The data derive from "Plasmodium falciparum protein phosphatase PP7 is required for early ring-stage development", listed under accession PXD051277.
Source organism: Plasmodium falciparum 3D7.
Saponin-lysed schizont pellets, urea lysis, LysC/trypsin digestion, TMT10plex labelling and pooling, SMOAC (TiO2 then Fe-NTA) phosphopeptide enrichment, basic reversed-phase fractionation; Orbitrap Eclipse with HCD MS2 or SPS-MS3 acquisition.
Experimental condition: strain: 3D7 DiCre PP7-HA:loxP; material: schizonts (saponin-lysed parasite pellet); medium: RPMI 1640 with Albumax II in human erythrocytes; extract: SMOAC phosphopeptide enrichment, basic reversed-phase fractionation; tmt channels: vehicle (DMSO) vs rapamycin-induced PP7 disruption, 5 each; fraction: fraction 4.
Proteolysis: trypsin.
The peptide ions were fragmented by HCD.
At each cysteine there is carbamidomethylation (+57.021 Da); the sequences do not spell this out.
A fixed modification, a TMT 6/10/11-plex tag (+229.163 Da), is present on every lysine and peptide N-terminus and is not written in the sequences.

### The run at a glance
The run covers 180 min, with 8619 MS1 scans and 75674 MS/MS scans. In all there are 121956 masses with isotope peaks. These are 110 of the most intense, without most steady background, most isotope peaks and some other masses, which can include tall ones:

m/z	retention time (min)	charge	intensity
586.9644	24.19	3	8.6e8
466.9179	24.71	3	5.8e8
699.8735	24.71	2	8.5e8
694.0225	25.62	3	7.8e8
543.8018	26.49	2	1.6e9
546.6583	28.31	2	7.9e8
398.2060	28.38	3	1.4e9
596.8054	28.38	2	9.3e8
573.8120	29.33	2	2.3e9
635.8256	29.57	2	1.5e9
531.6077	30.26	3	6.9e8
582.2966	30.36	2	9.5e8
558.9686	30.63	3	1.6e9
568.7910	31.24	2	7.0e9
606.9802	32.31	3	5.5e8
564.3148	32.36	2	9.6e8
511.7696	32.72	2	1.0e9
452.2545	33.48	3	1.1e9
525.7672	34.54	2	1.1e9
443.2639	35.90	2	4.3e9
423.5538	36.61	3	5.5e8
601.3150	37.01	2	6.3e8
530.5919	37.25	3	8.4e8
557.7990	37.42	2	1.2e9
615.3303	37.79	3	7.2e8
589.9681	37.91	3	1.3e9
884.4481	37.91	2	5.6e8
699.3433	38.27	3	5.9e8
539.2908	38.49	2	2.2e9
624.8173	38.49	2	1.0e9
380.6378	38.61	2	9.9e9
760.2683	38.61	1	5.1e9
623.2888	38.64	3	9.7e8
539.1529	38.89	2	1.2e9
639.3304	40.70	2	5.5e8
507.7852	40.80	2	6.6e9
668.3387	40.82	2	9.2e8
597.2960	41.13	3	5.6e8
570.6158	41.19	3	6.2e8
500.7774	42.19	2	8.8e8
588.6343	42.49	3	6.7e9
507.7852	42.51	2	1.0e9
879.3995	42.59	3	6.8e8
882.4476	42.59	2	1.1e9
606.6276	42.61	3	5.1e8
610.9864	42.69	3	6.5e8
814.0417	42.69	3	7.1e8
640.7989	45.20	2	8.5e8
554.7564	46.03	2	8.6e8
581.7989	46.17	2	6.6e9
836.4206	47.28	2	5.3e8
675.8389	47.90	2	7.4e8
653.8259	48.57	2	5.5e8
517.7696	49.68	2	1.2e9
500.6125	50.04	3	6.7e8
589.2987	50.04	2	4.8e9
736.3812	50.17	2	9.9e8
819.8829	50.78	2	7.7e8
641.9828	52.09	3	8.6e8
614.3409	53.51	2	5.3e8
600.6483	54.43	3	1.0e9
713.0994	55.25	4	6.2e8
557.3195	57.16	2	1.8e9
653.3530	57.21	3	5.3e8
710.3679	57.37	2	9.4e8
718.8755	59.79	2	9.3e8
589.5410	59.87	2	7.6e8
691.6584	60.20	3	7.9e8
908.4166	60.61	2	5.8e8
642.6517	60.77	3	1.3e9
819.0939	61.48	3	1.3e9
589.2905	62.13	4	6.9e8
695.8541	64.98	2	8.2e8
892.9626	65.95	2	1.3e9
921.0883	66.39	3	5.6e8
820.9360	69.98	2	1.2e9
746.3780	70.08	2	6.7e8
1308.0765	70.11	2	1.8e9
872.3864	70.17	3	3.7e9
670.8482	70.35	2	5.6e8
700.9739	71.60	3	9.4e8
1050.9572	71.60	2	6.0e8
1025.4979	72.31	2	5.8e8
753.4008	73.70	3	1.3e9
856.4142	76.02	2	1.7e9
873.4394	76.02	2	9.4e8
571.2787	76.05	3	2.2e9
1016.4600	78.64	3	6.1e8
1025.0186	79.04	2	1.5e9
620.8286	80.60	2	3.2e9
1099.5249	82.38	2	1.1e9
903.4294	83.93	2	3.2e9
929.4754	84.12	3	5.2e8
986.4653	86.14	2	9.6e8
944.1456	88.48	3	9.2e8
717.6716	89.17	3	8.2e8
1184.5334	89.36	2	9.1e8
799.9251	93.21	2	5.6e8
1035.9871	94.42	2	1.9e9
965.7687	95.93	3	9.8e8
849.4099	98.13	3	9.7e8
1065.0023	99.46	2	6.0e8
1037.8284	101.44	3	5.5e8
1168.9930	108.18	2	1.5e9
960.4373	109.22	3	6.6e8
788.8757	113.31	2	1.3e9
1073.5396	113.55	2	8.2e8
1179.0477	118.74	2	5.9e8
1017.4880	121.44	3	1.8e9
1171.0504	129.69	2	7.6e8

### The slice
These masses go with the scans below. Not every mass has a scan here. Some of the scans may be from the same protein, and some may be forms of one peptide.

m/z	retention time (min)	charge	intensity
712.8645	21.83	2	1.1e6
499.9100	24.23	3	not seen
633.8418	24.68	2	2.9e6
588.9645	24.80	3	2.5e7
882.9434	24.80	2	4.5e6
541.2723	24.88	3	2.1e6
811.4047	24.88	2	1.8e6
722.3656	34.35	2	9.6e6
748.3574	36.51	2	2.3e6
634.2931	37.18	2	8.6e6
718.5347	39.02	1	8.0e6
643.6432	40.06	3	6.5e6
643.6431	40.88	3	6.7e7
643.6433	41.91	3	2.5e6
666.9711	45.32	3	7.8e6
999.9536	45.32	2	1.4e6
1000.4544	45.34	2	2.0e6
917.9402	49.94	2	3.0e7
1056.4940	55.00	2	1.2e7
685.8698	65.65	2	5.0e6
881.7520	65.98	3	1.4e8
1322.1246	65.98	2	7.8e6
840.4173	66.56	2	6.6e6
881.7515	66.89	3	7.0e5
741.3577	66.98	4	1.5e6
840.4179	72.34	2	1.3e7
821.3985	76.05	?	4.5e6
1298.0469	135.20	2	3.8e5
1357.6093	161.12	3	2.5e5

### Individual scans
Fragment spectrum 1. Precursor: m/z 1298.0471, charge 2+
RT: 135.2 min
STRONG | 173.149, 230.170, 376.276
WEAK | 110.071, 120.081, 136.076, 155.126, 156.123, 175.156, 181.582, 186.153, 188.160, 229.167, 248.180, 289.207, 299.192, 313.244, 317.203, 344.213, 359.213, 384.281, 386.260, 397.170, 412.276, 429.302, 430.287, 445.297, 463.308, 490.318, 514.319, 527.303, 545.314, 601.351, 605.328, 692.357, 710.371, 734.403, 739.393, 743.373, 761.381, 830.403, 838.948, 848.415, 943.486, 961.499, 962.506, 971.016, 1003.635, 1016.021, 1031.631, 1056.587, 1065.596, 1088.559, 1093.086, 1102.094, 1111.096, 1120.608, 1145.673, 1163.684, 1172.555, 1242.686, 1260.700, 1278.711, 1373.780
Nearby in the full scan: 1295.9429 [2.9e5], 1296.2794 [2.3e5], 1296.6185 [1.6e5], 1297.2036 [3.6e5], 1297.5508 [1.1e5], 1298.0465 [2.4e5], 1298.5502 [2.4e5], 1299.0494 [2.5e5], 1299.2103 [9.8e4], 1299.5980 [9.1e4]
Ranked matches:
* S[+79.9663]IDFKNDLS[+79.9663]S[+79.9663]SCS[+79.9663]K | 50%
* SIDFKNDLS[+79.9663]S[+79.9663]S[+79.9663]CS[+79.9663]K | 15%
* S[+79.9663]IDFKNDLS[+79.9663]S[+79.9663]S[+79.9663]CSK | 15%
* S[+79.9663]IDFKNDLS[+79.9663]SS[+79.9663]CS[+79.9663]K | 5%
Labelled peaks, assuming the first: immonium F = 120.08 | cleaved tag = 230.17 | y1 = 376.28 | b1 = 397.17 | b2-98 = 412.28 | y2-98 = 445.30 | b3-98 = 527.30 | y3-98 = 605.33 | y4-98 = 692.36 | b5-98 = 1031.63 | b6-98 = 1145.67 | b7-98 = 1260.70 | b8-98 = 1373.78

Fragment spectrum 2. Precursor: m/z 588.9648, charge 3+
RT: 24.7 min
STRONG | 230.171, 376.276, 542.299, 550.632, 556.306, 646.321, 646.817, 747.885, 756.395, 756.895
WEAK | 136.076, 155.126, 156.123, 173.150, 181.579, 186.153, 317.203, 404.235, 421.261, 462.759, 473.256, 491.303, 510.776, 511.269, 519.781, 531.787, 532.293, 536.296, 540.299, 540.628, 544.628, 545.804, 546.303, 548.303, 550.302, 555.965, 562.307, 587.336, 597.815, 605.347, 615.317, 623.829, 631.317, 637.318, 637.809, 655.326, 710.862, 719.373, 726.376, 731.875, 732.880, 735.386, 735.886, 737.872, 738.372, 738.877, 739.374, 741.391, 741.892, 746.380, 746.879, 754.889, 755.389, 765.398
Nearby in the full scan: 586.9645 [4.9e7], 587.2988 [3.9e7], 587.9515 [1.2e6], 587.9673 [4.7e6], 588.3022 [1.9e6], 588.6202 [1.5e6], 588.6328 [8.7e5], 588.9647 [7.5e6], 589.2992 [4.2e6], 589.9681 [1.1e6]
Ranked matches:
* SSS[+79.9663]RNYRNDK | 90%
* SS[+79.9663]SRNYRNDK | 10%
Labelled peaks, assuming the first: immonium Y = 136.08 | cleaved tag = 230.17 | b1 = 317.20 | y1 = 376.28 | b2 = 404.24 | y5^2 = 462.76 | b3-98 = 473.26 | y2 = 491.30 | y6-18^2 = 510.78 | y6-17^2 = 511.27 | y6^2 = 519.78 | b7-98^2 = 531.79 | b7-98^2+i = 532.29 | prec-98^3 = 556.31 | y3-18 = 587.34 | y3 = 605.35 | b9-98^2 = 646.32

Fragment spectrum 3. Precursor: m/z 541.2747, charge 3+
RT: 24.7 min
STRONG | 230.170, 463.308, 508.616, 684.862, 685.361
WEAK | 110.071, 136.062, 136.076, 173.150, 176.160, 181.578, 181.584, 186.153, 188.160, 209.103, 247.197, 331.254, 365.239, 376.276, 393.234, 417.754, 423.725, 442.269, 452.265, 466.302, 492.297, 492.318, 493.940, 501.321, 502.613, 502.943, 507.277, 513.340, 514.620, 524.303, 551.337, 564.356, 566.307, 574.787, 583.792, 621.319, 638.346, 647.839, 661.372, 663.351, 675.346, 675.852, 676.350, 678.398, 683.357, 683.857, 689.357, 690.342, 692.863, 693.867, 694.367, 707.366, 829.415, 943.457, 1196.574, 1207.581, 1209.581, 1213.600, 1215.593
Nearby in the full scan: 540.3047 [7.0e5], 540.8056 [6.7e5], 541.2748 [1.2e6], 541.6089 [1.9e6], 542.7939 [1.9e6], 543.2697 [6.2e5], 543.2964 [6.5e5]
Ranked matches:
* YNNS[+79.9663]RNTSK | 99%
Labelled peaks: immonium Y = 136.08 | cleaved tag = 230.17 | a1 = 365.24 | y1 = 376.28 | b1 = 393.23 | y5^2 = 417.75 | b5-98^2 = 423.73 | y6-98^2 = 452.27 | y2 = 463.31 | b2 = 507.28 | prec-98^3 = 508.62 | y3 = 564.36 | y8-98^2 = 566.31 | b8-98^2 = 574.79 | b3 = 621.32 | y4-17 = 661.37 | y4 = 678.40 | b4-98 = 690.34

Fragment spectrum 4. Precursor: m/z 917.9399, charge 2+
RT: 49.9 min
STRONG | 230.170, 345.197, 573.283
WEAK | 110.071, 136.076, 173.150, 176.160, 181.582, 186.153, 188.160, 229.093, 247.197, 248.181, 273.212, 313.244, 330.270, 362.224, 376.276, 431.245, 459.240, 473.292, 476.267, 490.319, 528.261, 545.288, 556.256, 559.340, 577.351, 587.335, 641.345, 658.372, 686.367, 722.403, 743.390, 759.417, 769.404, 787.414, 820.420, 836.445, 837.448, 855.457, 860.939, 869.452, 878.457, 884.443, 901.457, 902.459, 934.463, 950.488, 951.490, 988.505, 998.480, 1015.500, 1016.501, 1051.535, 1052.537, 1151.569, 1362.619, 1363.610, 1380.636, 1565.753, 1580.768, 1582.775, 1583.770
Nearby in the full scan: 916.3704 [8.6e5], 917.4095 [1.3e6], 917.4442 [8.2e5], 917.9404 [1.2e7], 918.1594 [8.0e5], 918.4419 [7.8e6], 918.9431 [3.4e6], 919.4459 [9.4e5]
Ranked matches:
* DNNLTNNYS[+79.9663]NK | 99%
Labelled peaks: immonium Y = 136.08 | internal-NN = 229.09 | cleaved tag = 230.17 | b1 = 345.20 | y1 = 376.28 | a2 = 431.25 | b2 = 459.24 | y2-17 = 473.29 | y2 = 490.32 | a3 = 545.29 | b3-17 = 556.26 | y3-98 = 559.34 | b3 = 573.28 | a4 = 658.37 | b4 = 686.37 | y4-98 = 722.40 | a5 = 759.42 | b5-18 = 769.40 | b5 = 787.41 | y5-98 = 836.45 | b6 = 901.46 | y6-98 = 950.49 | b7-17 = 998.48 | b7 = 1015.50 | b7+i = 1016.50 | y7-98 = 1051.54

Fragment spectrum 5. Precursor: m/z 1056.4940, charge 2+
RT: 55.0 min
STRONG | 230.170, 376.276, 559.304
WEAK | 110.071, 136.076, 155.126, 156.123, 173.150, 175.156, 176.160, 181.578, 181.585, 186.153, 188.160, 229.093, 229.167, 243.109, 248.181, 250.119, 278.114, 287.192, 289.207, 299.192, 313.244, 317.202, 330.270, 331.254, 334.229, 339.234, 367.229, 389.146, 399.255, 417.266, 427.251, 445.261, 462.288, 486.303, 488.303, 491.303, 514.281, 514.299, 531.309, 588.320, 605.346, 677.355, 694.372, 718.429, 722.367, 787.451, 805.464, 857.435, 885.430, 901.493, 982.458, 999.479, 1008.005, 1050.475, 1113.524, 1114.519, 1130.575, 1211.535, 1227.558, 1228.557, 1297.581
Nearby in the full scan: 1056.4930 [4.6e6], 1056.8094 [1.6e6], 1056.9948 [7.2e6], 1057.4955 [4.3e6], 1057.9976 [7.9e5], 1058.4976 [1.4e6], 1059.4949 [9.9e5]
Ranked matches:
* SQNYYNNNS[+79.9663]LNDK | 99%
Labelled peaks: immonium Y = 136.08 | internal-NN = 229.09 | cleaved tag = 230.17 | internal-QN = 243.11 | internal-NY-28 = 250.12 | internal-NY = 278.11 | a1 = 289.21 | b1 = 317.20 | y1 = 376.28 | a2 = 417.27 | b2-18 = 427.25 | b2 = 445.26 | y2 = 491.30 | a3 = 531.31 | b3 = 559.30 | y3-17 = 588.32 | y3 = 605.35 | a4 = 694.37 | y4 = 718.43 | b4 = 722.37 | y5-98 = 787.45 | a5 = 857.44 | b5 = 885.43 | y6-98 = 901.49 | b6 = 999.48 | b7 = 1113.52 | b8 = 1227.56 | b8+i = 1228.56

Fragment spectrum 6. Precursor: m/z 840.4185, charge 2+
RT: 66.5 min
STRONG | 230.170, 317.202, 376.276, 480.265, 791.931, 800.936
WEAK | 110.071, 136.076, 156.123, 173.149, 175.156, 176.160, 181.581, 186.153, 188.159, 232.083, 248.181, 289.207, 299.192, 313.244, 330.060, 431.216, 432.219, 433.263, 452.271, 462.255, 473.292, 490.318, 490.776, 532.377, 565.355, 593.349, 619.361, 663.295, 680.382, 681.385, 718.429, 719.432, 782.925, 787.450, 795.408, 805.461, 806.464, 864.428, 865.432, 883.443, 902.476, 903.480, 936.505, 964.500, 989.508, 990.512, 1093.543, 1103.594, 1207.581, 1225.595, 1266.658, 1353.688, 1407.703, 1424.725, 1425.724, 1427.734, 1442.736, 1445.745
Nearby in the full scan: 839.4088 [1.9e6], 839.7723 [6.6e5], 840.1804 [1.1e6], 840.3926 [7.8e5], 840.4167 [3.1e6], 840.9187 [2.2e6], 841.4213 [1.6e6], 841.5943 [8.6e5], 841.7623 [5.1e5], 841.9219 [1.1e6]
Ranked matches:
* SYISDS[+79.9663]VENK | 99%
Labelled peaks: immonium Y = 136.08 | cleaved tag = 230.17 | a1 = 289.21 | b1 = 317.20 | y1 = 376.28 | a2 = 452.27 | b2-18 = 462.26 | y2-17 = 473.29 | b2 = 480.27 | y2 = 490.32 | a3 = 565.36 | b3 = 593.35 | y3 = 619.36 | b4 = 680.38 | y4 = 718.43 | y5-98 = 787.45 | b5 = 795.41 | b6-98 = 864.43 | y6-98 = 902.48 | y6-98+i = 903.48 | y7-98 = 989.51

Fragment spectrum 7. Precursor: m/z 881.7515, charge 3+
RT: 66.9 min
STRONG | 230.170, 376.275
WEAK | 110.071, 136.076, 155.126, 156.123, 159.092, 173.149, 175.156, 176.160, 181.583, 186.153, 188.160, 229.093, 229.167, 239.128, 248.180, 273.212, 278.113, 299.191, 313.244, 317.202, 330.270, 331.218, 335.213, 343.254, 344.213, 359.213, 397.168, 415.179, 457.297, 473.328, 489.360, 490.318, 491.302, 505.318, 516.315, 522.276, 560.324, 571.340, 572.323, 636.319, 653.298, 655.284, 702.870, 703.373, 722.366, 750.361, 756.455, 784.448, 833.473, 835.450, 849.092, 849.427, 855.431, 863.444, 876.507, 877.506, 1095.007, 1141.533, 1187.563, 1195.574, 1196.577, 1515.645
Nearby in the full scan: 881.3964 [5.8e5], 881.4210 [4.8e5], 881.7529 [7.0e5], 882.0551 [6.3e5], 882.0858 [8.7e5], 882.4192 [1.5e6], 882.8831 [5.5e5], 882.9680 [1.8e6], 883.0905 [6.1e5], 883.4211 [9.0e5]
Ranked matches:
* EYNNIYDEEDNKS[+79.9663]DK | 99%
Labelled peaks: immonium Y = 136.08 | cleaved tag = 230.17 | a1 = 331.22 | b1 = 359.21 | y1 = 376.28 | y2 = 491.30 | y5-98^2 = 516.32 | b2 = 522.28 | y3-98 = 560.32 | b3 = 636.32 | y8-98^2 = 702.87 | y8-98^2+i = 703.37 | a4 = 722.37 | b4 = 750.36 | a5 = 835.45 | prec-98^3 = 849.09 | b5 = 863.44 | b7 = 1141.53

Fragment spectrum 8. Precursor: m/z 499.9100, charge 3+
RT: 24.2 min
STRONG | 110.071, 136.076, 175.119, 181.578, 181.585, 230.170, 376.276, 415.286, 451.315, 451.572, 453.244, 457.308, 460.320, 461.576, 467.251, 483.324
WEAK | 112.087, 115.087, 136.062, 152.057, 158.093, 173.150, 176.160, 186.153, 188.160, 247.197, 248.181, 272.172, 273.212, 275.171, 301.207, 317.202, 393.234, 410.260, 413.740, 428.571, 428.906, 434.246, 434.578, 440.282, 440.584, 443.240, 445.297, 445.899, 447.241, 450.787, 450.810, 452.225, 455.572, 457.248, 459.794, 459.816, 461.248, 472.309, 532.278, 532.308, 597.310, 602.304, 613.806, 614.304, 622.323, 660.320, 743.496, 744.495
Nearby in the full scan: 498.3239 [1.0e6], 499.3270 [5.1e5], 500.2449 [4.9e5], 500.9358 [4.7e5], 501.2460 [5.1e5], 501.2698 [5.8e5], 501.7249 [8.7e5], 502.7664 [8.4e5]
Ranked matches:
* YRS[+79.9663]SSRNYR | 15%
* YRSS[+79.9663]SRNYR | 10%
* YRSSS[+79.9663]RNYR | 10%
Labelled peaks, assuming the first: immonium R-17 = 112.09 | immonium Y = 136.08 | y1-17 = 158.09 | y1 = 175.12 | cleaved tag = 230.17 | b2^2 = 275.17 | b1 = 393.23 | y3 = 452.23 | prec-98^3 = 467.25 | b2-17 = 532.31

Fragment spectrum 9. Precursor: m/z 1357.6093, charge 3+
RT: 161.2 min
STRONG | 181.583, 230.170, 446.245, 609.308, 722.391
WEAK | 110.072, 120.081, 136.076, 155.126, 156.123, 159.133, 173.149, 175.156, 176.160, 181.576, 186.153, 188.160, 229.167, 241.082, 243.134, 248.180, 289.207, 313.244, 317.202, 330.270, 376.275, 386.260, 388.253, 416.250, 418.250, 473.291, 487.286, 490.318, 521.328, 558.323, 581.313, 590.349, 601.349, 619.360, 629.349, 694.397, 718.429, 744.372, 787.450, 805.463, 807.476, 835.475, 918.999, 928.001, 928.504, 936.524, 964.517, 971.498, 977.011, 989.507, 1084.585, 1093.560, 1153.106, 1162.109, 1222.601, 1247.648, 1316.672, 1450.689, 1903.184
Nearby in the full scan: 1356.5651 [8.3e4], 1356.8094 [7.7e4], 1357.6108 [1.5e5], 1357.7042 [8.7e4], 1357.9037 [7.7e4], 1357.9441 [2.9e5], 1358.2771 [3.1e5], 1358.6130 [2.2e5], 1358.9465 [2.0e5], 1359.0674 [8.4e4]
Ranked matches:
* SEYILEEENNVFEDYKS[+79.9663]Y[+79.9663]IS[+79.9663]DSVENK | 30%
* SEYILEEENNVFEDY[+79.9663]KS[+79.9663]YIS[+79.9663]DSVENK | 25%
* SEYILEEENNVFEDY[+79.9663]KSY[+79.9663]IS[+79.9663]DSVENK | 15%
* SEYILEEENNVFEDYKS[+79.9663]Y[+79.9663]ISDS[+79.9663]VENK | 10%
Labelled peaks, assuming the first: immonium F = 120.08 | immonium Y = 136.08 | cleaved tag = 230.17 | internal-LE = 243.13 | a1 = 289.21 | b1 = 317.20 | y1 = 376.28 | a2 = 418.25 | b2 = 446.25 | y2-17 = 473.29 | y2 = 490.32 | internal-YK = 521.33 | a3 = 581.31 | y3-18 = 601.35 | b3 = 609.31 | y3 = 619.36 | a4 = 694.40 | y4 = 718.43 | b4 = 722.39 | y5-18 = 787.45 | y5 = 805.46 | a5 = 807.48 | b5 = 835.48 | a6 = 936.52 | b6 = 964.52 | y7-98 = 989.51 | b7 = 1093.56 | b8 = 1222.60 | b10 = 1450.69

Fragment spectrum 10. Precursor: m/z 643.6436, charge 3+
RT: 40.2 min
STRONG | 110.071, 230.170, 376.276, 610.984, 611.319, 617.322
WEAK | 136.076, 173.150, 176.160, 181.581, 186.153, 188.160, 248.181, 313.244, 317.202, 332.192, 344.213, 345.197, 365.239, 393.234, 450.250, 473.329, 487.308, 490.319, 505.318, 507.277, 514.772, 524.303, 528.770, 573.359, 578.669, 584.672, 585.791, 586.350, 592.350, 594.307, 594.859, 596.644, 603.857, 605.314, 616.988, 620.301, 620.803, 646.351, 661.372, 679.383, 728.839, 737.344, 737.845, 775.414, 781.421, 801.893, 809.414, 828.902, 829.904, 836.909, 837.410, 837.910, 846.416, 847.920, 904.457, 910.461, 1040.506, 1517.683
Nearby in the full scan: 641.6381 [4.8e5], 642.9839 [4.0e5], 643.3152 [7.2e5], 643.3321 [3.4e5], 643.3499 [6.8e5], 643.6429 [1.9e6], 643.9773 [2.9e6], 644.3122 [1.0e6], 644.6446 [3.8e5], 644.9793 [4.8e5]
Ranked matches:
* YNRYTENS[+79.9663]SEK | 99%
Labelled peaks: immonium Y = 136.08 | cleaved tag = 230.17 | b3^2 = 332.19 | a1 = 365.24 | y1 = 376.28 | b1 = 393.23 | y2-18 = 487.31 | y2 = 505.32 | b2 = 507.28 | b6^2 = 528.77 | b7^2 = 585.79 | y3 = 592.35 | prec-98^3 = 610.98 | b8-98^2 = 620.30 | b3-17 = 646.35 | y4-98 = 661.37 | y5-98 = 775.41 | b4-17 = 809.41 | y6-98 = 904.46 | b5-17 = 910.46

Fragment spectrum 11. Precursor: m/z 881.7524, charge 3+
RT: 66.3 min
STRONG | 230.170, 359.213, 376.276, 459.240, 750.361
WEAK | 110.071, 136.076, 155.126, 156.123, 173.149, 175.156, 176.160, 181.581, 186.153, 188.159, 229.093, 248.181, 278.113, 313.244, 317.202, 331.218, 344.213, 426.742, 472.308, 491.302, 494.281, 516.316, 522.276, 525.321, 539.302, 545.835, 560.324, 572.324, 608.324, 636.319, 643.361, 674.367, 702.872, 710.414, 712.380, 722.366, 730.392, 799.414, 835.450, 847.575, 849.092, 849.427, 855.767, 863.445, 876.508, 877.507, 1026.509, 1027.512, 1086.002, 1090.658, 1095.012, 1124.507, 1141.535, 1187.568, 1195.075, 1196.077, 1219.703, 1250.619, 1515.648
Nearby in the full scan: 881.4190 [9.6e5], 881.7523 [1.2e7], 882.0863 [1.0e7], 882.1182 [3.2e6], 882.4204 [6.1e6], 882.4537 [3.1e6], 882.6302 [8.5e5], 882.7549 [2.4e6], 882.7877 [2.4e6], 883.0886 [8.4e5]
The same precursor as scan 7. Shared peaks include that scan's b1, b2, b3, b4, b5, b7, y1 and y2.
Ranked matches:
* EYNNIYDEEDNKS[+79.9663]DK | 99%
Labelled peaks: immonium Y = 136.08 | cleaved tag = 230.17 | a1 = 331.22 | b1 = 359.21 | y1 = 376.28 | y2 = 491.30 | a2 = 494.28 | y5-98^2 = 516.32 | b2 = 522.28 | y3-98 = 560.32 | a3 = 608.32 | b3 = 636.32 | y8-98^2 = 702.87 | a4 = 722.37 | b4 = 750.36 | a5 = 835.45 | prec-98^3 = 849.09 | prec-98^3+i = 849.43 | b5 = 863.45 | b6 = 1026.51 | b6+i = 1027.51 | b7-17 = 1124.51 | b7 = 1141.54

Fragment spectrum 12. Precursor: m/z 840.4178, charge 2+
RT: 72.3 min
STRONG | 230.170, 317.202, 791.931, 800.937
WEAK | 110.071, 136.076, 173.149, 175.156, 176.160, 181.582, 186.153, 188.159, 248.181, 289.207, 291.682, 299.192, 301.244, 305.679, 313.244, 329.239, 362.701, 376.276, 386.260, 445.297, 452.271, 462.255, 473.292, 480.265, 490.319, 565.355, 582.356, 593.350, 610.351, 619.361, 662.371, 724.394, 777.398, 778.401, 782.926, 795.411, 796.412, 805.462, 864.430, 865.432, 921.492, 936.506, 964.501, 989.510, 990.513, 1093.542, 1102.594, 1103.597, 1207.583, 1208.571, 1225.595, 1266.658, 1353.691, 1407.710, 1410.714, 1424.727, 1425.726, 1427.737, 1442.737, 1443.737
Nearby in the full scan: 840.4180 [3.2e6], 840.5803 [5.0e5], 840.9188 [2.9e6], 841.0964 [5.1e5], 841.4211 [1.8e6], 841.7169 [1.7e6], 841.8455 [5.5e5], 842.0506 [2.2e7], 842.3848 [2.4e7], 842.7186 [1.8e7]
The same precursor as scan 6, but 6 min later. A modification may sit on another residue here, which would move the fragments between the two sites. Recurring here: scan 6's b1, b2, b3, y1, y2 and y3.
Ranked matches:
* SYIS[+79.9663]DSVENK | 95%
* SYISDS[+79.9663]VENK | 5%
Labelled peaks, assuming the first: immonium Y = 136.08 | cleaved tag = 230.17 | a1 = 289.21 | b1 = 317.20 | y1 = 376.28 | a2 = 452.27 | b2-18 = 462.26 | y2-17 = 473.29 | b2 = 480.27 | y2 = 490.32 | a3 = 565.36 | b3 = 593.35 | y3 = 619.36 | b4-98 = 662.37 | b5-98 = 777.40 | y5 = 805.46 | b6-98 = 864.43 | y7-98 = 989.51 | y8-98 = 1102.59

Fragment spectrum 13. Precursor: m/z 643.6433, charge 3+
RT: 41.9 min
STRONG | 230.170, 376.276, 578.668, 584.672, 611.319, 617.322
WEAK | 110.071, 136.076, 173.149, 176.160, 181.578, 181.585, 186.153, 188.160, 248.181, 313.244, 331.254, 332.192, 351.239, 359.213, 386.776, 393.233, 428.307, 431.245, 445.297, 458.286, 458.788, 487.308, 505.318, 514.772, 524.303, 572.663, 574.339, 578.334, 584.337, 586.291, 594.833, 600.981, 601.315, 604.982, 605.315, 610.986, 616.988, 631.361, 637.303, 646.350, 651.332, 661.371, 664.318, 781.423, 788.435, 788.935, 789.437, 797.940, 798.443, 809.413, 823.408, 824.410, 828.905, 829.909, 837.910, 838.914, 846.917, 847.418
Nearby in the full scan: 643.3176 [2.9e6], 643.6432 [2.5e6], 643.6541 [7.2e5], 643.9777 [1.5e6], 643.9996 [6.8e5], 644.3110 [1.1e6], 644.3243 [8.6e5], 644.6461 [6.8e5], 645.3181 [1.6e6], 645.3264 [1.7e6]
Same precursor as scan 10, but 2 min later. A modification may sit on another residue here, which would move the fragments between the two sites. Recurring here: scan 10's b1, b3^2, y1 and y2.
Ranked matches:
* YNRYTENSS[+79.9663]EK | 80%
* YNRYTENS[+79.9663]SEK | 15%
Labelled peaks, assuming the first: immonium Y = 136.08 | cleaved tag = 230.17 | b3^2 = 332.19 | y1 = 376.28 | b1 = 393.23 | y2-18 = 487.31 | y2 = 505.32 | y3-98 = 574.34 | prec-98^3 = 610.99 | b3-17 = 646.35 | y4-98 = 661.37 | b4-17 = 809.41

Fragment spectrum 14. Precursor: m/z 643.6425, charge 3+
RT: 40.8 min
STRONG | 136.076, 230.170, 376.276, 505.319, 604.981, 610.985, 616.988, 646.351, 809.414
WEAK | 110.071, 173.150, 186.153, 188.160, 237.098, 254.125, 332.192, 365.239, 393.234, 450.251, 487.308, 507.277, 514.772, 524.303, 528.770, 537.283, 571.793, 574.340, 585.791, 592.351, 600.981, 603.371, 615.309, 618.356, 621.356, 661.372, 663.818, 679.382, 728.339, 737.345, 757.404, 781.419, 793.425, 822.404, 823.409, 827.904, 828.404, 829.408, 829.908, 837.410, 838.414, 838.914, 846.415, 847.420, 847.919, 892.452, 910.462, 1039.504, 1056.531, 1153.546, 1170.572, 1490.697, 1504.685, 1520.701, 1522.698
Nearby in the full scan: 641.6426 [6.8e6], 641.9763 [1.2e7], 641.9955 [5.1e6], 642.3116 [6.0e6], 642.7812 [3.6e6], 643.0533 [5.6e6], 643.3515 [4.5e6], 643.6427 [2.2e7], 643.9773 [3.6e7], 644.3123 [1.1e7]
Same precursor as scan 10. Recurring here: scan 10's b1, b2, b3^2, b6^2, b7^2, y1, y2 and y3.
Ranked matches:
* YNRYTENS[+79.9663]SEK | 60%
* YNRYTENSS[+79.9663]EK | 35%
Labelled peaks, assuming the first: immonium Y = 136.08 | cleaved tag = 230.17 | b3^2 = 332.19 | a1 = 365.24 | y1 = 376.28 | b1 = 393.23 | y2-18 = 487.31 | y2 = 505.32 | b2 = 507.28 | b6^2 = 528.77 | y3-18 = 574.34 | b7^2 = 585.79 | y3 = 592.35 | prec-98^3 = 610.99 | b3-17 = 646.35 | y4-98 = 661.37 | b9-98^2 = 663.82 | b10-98^2 = 728.34 | b4-17 = 809.41 | b5-17 = 910.46 | b6-17 = 1039.50 | b6 = 1056.53 | b7-17 = 1153.55 | b7 = 1170.57

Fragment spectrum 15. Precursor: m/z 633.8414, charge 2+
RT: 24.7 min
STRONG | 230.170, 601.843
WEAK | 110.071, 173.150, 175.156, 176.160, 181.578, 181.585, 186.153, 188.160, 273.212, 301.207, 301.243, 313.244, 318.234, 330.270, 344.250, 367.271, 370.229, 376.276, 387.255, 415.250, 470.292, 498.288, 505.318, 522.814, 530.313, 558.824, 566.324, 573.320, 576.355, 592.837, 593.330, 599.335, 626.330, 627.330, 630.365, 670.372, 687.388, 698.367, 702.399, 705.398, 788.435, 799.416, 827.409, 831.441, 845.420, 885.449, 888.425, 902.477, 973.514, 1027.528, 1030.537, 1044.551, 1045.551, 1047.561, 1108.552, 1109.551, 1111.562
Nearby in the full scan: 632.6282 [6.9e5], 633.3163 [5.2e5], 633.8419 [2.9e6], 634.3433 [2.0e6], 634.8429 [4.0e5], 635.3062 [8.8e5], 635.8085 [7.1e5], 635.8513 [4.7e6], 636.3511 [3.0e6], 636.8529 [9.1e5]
Ranked matches:
* ANM[+15.9949]EAEK | 99%
Labelled peaks: cleaved tag = 230.17 | a1 = 273.21 | b1 = 301.21 | y1 = 376.28 | a2 = 387.26 | b2 = 415.25 | b3-64 = 498.29 | y2 = 505.32 | y3 = 576.36 | prec-64^2 = 601.84 | b4-64 = 627.33 | y4-18 = 687.39 | b5-64 = 698.37 | y4 = 705.40 | y5-64 = 788.44 | b6-64 = 827.41 | y6-64 = 902.48

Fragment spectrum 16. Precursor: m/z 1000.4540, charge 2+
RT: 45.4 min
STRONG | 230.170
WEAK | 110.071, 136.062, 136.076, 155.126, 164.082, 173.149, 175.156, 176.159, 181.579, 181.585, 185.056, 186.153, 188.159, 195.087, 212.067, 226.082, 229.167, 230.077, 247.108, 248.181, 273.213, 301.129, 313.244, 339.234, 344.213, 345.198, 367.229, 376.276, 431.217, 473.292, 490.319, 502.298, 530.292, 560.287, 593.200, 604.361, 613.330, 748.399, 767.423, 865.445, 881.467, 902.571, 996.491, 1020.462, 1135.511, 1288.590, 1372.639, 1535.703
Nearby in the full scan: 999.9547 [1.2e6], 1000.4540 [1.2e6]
Ranked matches:
* HYT[+79.9663]YEDNYNNK via the M+1 peak | 99%
Labelled peaks: immonium H = 110.07 | immonium Y = 136.08 | cleaved tag = 230.17 | a1 = 339.23 | b1 = 367.23 | y1 = 376.28 | y2-17 = 473.29 | y2 = 490.32 | a2 = 502.30 | b2 = 530.29 | y3 = 604.36 | b3-98 = 613.33 | y4 = 767.42 | y5 = 881.47 | y6 = 996.49 | b6-98 = 1020.46 | y8 = 1288.59

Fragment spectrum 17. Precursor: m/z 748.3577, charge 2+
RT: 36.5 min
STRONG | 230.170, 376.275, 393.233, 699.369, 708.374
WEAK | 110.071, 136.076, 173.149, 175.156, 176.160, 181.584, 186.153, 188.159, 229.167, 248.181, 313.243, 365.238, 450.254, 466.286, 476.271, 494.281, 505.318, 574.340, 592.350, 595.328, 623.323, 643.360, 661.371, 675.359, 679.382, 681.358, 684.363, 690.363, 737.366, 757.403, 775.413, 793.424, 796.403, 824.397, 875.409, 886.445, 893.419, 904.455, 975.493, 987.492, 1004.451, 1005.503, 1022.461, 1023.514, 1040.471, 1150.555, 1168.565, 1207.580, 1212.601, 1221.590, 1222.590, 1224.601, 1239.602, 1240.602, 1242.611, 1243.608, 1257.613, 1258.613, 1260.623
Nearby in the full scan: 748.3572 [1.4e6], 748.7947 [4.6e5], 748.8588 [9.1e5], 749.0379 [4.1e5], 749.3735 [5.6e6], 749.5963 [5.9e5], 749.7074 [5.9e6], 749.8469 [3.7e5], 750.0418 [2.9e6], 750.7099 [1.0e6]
Relative to scan 10, the neutral mass is about 433.21 Da lighter. The peaks in common include scan 10's b1, y1 and y2.
Ranked matches:
* YTENSS[+79.9663]EK | 90%
* YTENS[+79.9663]SEK | 10%
Labelled peaks, assuming the first: immonium Y = 136.08 | cleaved tag = 230.17 | a1 = 365.24 | y1 = 376.28 | b1 = 393.23 | a2 = 466.29 | b2-18 = 476.27 | b2 = 494.28 | y2 = 505.32 | y3-98 = 574.34 | a3 = 595.33 | b3 = 623.32 | y4-98 = 661.37 | prec-98^2 = 699.37 | b4 = 737.37 | y5-98 = 775.41 | a5 = 796.40 | b5 = 824.40 | b6-98 = 893.42 | y6-98 = 904.46 | y7-98 = 1005.50 | b7-98 = 1022.46

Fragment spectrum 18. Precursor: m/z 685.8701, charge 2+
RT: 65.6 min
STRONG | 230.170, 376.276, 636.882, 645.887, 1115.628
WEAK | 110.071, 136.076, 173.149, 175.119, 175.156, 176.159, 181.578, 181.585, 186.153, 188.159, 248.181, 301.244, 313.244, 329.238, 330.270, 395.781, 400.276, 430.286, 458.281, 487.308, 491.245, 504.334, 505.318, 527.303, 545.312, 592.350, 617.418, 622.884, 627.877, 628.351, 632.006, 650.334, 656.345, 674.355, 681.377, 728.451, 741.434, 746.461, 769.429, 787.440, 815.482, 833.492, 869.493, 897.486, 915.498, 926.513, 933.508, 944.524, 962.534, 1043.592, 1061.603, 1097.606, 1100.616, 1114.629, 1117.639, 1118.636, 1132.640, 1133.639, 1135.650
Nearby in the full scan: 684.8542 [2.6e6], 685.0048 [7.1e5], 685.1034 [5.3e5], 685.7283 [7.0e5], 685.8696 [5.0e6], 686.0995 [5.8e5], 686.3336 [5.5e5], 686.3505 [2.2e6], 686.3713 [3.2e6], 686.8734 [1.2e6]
Ranked matches:
* VES[+79.9663]ELQK | 99%
Labelled peaks: cleaved tag = 230.17 | a1 = 301.24 | b1 = 329.24 | y1 = 376.28 | a2 = 430.29 | b2 = 458.28 | y2-17 = 487.31 | y2 = 504.33 | b3-98 = 527.30 | y3 = 617.42 | prec-98^2 = 636.88 | b4-98 = 656.35 | y4-18 = 728.45 | y4 = 746.46 | b5-98 = 769.43 | y5-98 = 815.48 | b6-98 = 897.49 | y6-98 = 944.52

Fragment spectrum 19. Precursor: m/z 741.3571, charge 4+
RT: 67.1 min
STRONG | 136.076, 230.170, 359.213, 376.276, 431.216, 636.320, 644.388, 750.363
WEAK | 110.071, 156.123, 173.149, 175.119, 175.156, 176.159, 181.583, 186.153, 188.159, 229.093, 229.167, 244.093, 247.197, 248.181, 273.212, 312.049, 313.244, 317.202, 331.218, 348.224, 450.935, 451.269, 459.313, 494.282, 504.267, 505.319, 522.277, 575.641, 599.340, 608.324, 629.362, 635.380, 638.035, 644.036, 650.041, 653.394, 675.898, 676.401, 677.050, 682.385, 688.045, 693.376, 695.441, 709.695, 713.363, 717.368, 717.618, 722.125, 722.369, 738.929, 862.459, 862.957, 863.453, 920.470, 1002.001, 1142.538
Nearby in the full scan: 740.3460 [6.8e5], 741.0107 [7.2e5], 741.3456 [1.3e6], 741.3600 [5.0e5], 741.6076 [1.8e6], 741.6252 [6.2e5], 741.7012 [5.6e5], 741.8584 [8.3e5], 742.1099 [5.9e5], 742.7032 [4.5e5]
Relative to scan 11, the neutral mass is about 319.16 Da heavier. Shared peaks include that scan's b1, b2, b3, b4 and b5. Moved by the same mass: that scan's y1 to 695.44 (y3 here).
Ranked matches:
* EYNNIYDEEDNKS[+79.9663]DKYR | 98%
Labelled peaks: immonium Y = 136.08 | y1 = 175.12 | cleaved tag = 230.17 | a1 = 331.22 | y3^2 = 348.22 | b1 = 359.21 | a2 = 494.28 | b2-18 = 504.27 | b2 = 522.28 | a3 = 608.32 | b3 = 636.32 | y7-98^2 = 675.90 | y3 = 695.44 | a4 = 722.37 | b4 = 750.36 | y10-98^2 = 862.46 | y10-98^2+i = 862.96 | b5 = 863.45

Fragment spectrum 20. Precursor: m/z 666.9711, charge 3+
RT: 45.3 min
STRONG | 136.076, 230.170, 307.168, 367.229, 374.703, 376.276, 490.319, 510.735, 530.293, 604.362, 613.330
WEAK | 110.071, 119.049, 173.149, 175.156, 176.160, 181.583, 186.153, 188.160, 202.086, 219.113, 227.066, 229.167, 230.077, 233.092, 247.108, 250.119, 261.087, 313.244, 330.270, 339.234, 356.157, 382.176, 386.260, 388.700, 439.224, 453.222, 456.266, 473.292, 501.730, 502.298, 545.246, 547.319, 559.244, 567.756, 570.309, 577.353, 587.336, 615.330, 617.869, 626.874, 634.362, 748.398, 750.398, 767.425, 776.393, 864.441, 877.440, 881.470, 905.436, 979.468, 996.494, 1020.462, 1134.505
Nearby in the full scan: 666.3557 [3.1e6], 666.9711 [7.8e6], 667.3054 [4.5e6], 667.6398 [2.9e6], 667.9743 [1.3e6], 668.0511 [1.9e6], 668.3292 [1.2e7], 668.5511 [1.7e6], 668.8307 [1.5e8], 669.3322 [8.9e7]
Ranked matches:
* HYT[+79.9663]YEDNYNNK | 99%
Labelled peaks: immonium H = 110.07 | immonium Y = 136.08 | internal-DN = 230.08 | cleaved tag = 230.17 | b3-98^2 = 307.17 | a1 = 339.23 | b3^2 = 356.16 | b1 = 367.23 | y1 = 376.28 | b4-98^2 = 388.70 | b5-98^2 = 453.22 | y2-17 = 473.29 | y2 = 490.32 | a2 = 502.30 | b6-98^2 = 510.74 | b2 = 530.29 | b7-98^2 = 567.76 | y3-17 = 587.34 | y3 = 604.36 | b3-98 = 613.33 | y4-17 = 750.40 | y4 = 767.43 | b4-98 = 776.39 | y5-17 = 864.44 | y5 = 881.47 | b5-98 = 905.44 | y6-17 = 979.47 | y6 = 996.49 | b6-98 = 1020.46 | b7-98 = 1134.51

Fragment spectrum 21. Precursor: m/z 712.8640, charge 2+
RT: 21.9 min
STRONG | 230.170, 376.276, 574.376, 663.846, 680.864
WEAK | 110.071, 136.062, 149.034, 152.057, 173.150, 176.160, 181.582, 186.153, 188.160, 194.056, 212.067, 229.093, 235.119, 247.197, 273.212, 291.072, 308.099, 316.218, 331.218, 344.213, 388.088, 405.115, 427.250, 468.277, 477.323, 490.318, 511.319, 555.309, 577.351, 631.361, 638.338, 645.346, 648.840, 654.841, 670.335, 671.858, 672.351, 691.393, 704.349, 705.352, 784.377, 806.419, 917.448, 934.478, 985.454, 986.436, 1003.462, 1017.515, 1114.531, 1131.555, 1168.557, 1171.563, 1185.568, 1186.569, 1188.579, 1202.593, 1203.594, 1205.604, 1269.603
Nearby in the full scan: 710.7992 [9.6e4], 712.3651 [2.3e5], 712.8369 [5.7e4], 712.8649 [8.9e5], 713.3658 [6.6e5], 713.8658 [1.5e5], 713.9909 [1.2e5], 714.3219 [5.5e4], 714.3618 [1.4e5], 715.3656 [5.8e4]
Ranked matches:
* NM[+15.9949]QDNSNK | 99%
Labelled peaks: cleaved tag = 230.17 | a1 = 316.22 | b1 = 344.21 | y1 = 376.28 | b2-64 = 427.25 | y2 = 490.32 | b3-64 = 555.31 | y3 = 577.35 | b4-64 = 670.34 | prec-64^2 = 680.86 | y4 = 691.39 | prec-17^2 = 704.35 | b5-64 = 784.38 | y5 = 806.42 | y6-17 = 917.45 | y6 = 934.48 | b7-64 = 985.45 | y7-64 = 1017.52

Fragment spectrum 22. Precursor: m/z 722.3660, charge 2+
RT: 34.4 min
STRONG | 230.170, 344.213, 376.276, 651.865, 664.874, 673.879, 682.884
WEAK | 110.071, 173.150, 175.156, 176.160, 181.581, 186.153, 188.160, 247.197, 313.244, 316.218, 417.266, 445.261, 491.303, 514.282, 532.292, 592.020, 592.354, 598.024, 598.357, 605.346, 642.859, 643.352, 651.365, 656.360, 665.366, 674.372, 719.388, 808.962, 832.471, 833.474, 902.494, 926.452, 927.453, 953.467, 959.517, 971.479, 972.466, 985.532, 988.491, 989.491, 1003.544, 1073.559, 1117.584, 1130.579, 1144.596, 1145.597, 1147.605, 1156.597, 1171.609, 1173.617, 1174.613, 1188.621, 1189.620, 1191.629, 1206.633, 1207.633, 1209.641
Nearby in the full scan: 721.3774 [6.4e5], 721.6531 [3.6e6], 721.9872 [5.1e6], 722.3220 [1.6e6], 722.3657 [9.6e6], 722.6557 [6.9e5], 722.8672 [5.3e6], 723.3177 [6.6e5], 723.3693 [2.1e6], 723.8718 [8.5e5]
Ranked matches:
* NTS[+79.9663]INNDK | 98%
Labelled peaks: cleaved tag = 230.17 | a1 = 316.22 | b1 = 344.21 | y1 = 376.28 | a2 = 417.27 | b2 = 445.26 | y2 = 491.30 | b3-98 = 514.28 | y3 = 605.35 | y4 = 719.39 | y5 = 832.47

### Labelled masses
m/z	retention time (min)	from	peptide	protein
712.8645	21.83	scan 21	NM[+15.9949]QDNSNK	Uncharacterized protein (Q8IBN3)
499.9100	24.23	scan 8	YRS[+79.9663]SSRNYR (only a guess)	Btz domain-containing protein (Q8ILU2), if the peptide is right
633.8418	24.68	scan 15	ANM[+15.9949]EAEK	Uncharacterized protein (Q8IBN3)
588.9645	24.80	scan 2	SSS[+79.9663]RNYRNDK (site uncertain)	Btz domain-containing protein (Q8ILU2)
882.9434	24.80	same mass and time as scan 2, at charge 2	SSS[+79.9663]RNYRNDK (site uncertain)	Btz domain-containing protein (Q8ILU2)
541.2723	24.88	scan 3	YNNS[+79.9663]RNTSK	Btz domain-containing protein (Q8ILU2)
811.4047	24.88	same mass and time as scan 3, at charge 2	YNNS[+79.9663]RNTSK	Btz domain-containing protein (Q8ILU2)
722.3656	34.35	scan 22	NTS[+79.9663]INNDK	Btz domain-containing protein (Q8ILU2)
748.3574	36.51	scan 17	YTENSS[+79.9663]EK (site uncertain)	Btz domain-containing protein (Q8ILU2)
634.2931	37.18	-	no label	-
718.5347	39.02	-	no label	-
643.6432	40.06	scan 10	YNRYTENS[+79.9663]SEK	Btz domain-containing protein (Q8ILU2)
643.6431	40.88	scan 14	YNRYTENS[+79.9663]SEK (site uncertain)	Btz domain-containing protein (Q8ILU2)
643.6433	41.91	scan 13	YNRYTENSS[+79.9663]EK (site uncertain)	Btz domain-containing protein (Q8ILU2)
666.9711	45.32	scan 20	HYT[+79.9663]YEDNYNNK	Btz domain-containing protein (Q8ILU2)
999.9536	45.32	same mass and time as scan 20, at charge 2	HYT[+79.9663]YEDNYNNK	Btz domain-containing protein (Q8ILU2)
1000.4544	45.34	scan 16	HYT[+79.9663]YEDNYNNK via the M+1 peak	Btz domain-containing protein (Q8ILU2)
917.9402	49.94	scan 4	DNNLTNNYS[+79.9663]NK	Btz domain-containing protein (Q8ILU2)
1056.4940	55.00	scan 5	SQNYYNNNS[+79.9663]LNDK	Btz domain-containing protein (Q8ILU2)
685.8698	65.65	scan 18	VES[+79.9663]ELQK	Uncharacterized protein (Q8IBN3)
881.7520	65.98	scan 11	EYNNIYDEEDNKS[+79.9663]DK	Btz domain-containing protein (Q8ILU2)
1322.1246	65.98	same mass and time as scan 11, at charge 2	EYNNIYDEEDNKS[+79.9663]DK	Btz domain-containing protein (Q8ILU2)
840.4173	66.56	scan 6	SYISDS[+79.9663]VENK	Btz domain-containing protein (Q8ILU2)
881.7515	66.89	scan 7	EYNNIYDEEDNKS[+79.9663]DK	Btz domain-containing protein (Q8ILU2)
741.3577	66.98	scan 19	EYNNIYDEEDNKS[+79.9663]DKYR	Btz domain-containing protein (Q8ILU2)
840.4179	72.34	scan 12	SYIS[+79.9663]DSVENK (site uncertain)	Btz domain-containing protein (Q8ILU2)
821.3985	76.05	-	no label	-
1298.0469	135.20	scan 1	S[+79.9663]IDFKNDLS[+79.9663]S[+79.9663]SCS[+79.9663]K (site uncertain)	Btz domain-containing protein (Q8ILU2)
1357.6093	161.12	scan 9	SEYILEEENNVFEDYKS[+79.9663]Y[+79.9663]IS[+79.9663]DSVENK (only a guess)	Btz domain-containing protein (Q8ILU2), if the peptide is right

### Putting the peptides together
- Scans 1, 2, 3, 4, 5, 6, 7, 10, 11, 12, 13, 14, 16, 17, 19, 20 and 22: 12 peptides of Btz domain-containing protein (PF3D7_1415400, Q8ILU2). These scans cover residues 24-47, 521-533, 567-577, 618-628, 650-659, 670-686, 965-975, 989-997 and 1292-1299 of its 1474 residues. Scans 8 and 9 may belong here too.
- Scans 15, 18 and 21: 3 peptides of Uncharacterized protein (PF3D7_0721800, Q8IBN3). These scans cover residues 4-11, 87-93 and 96-102 of its 106 residues.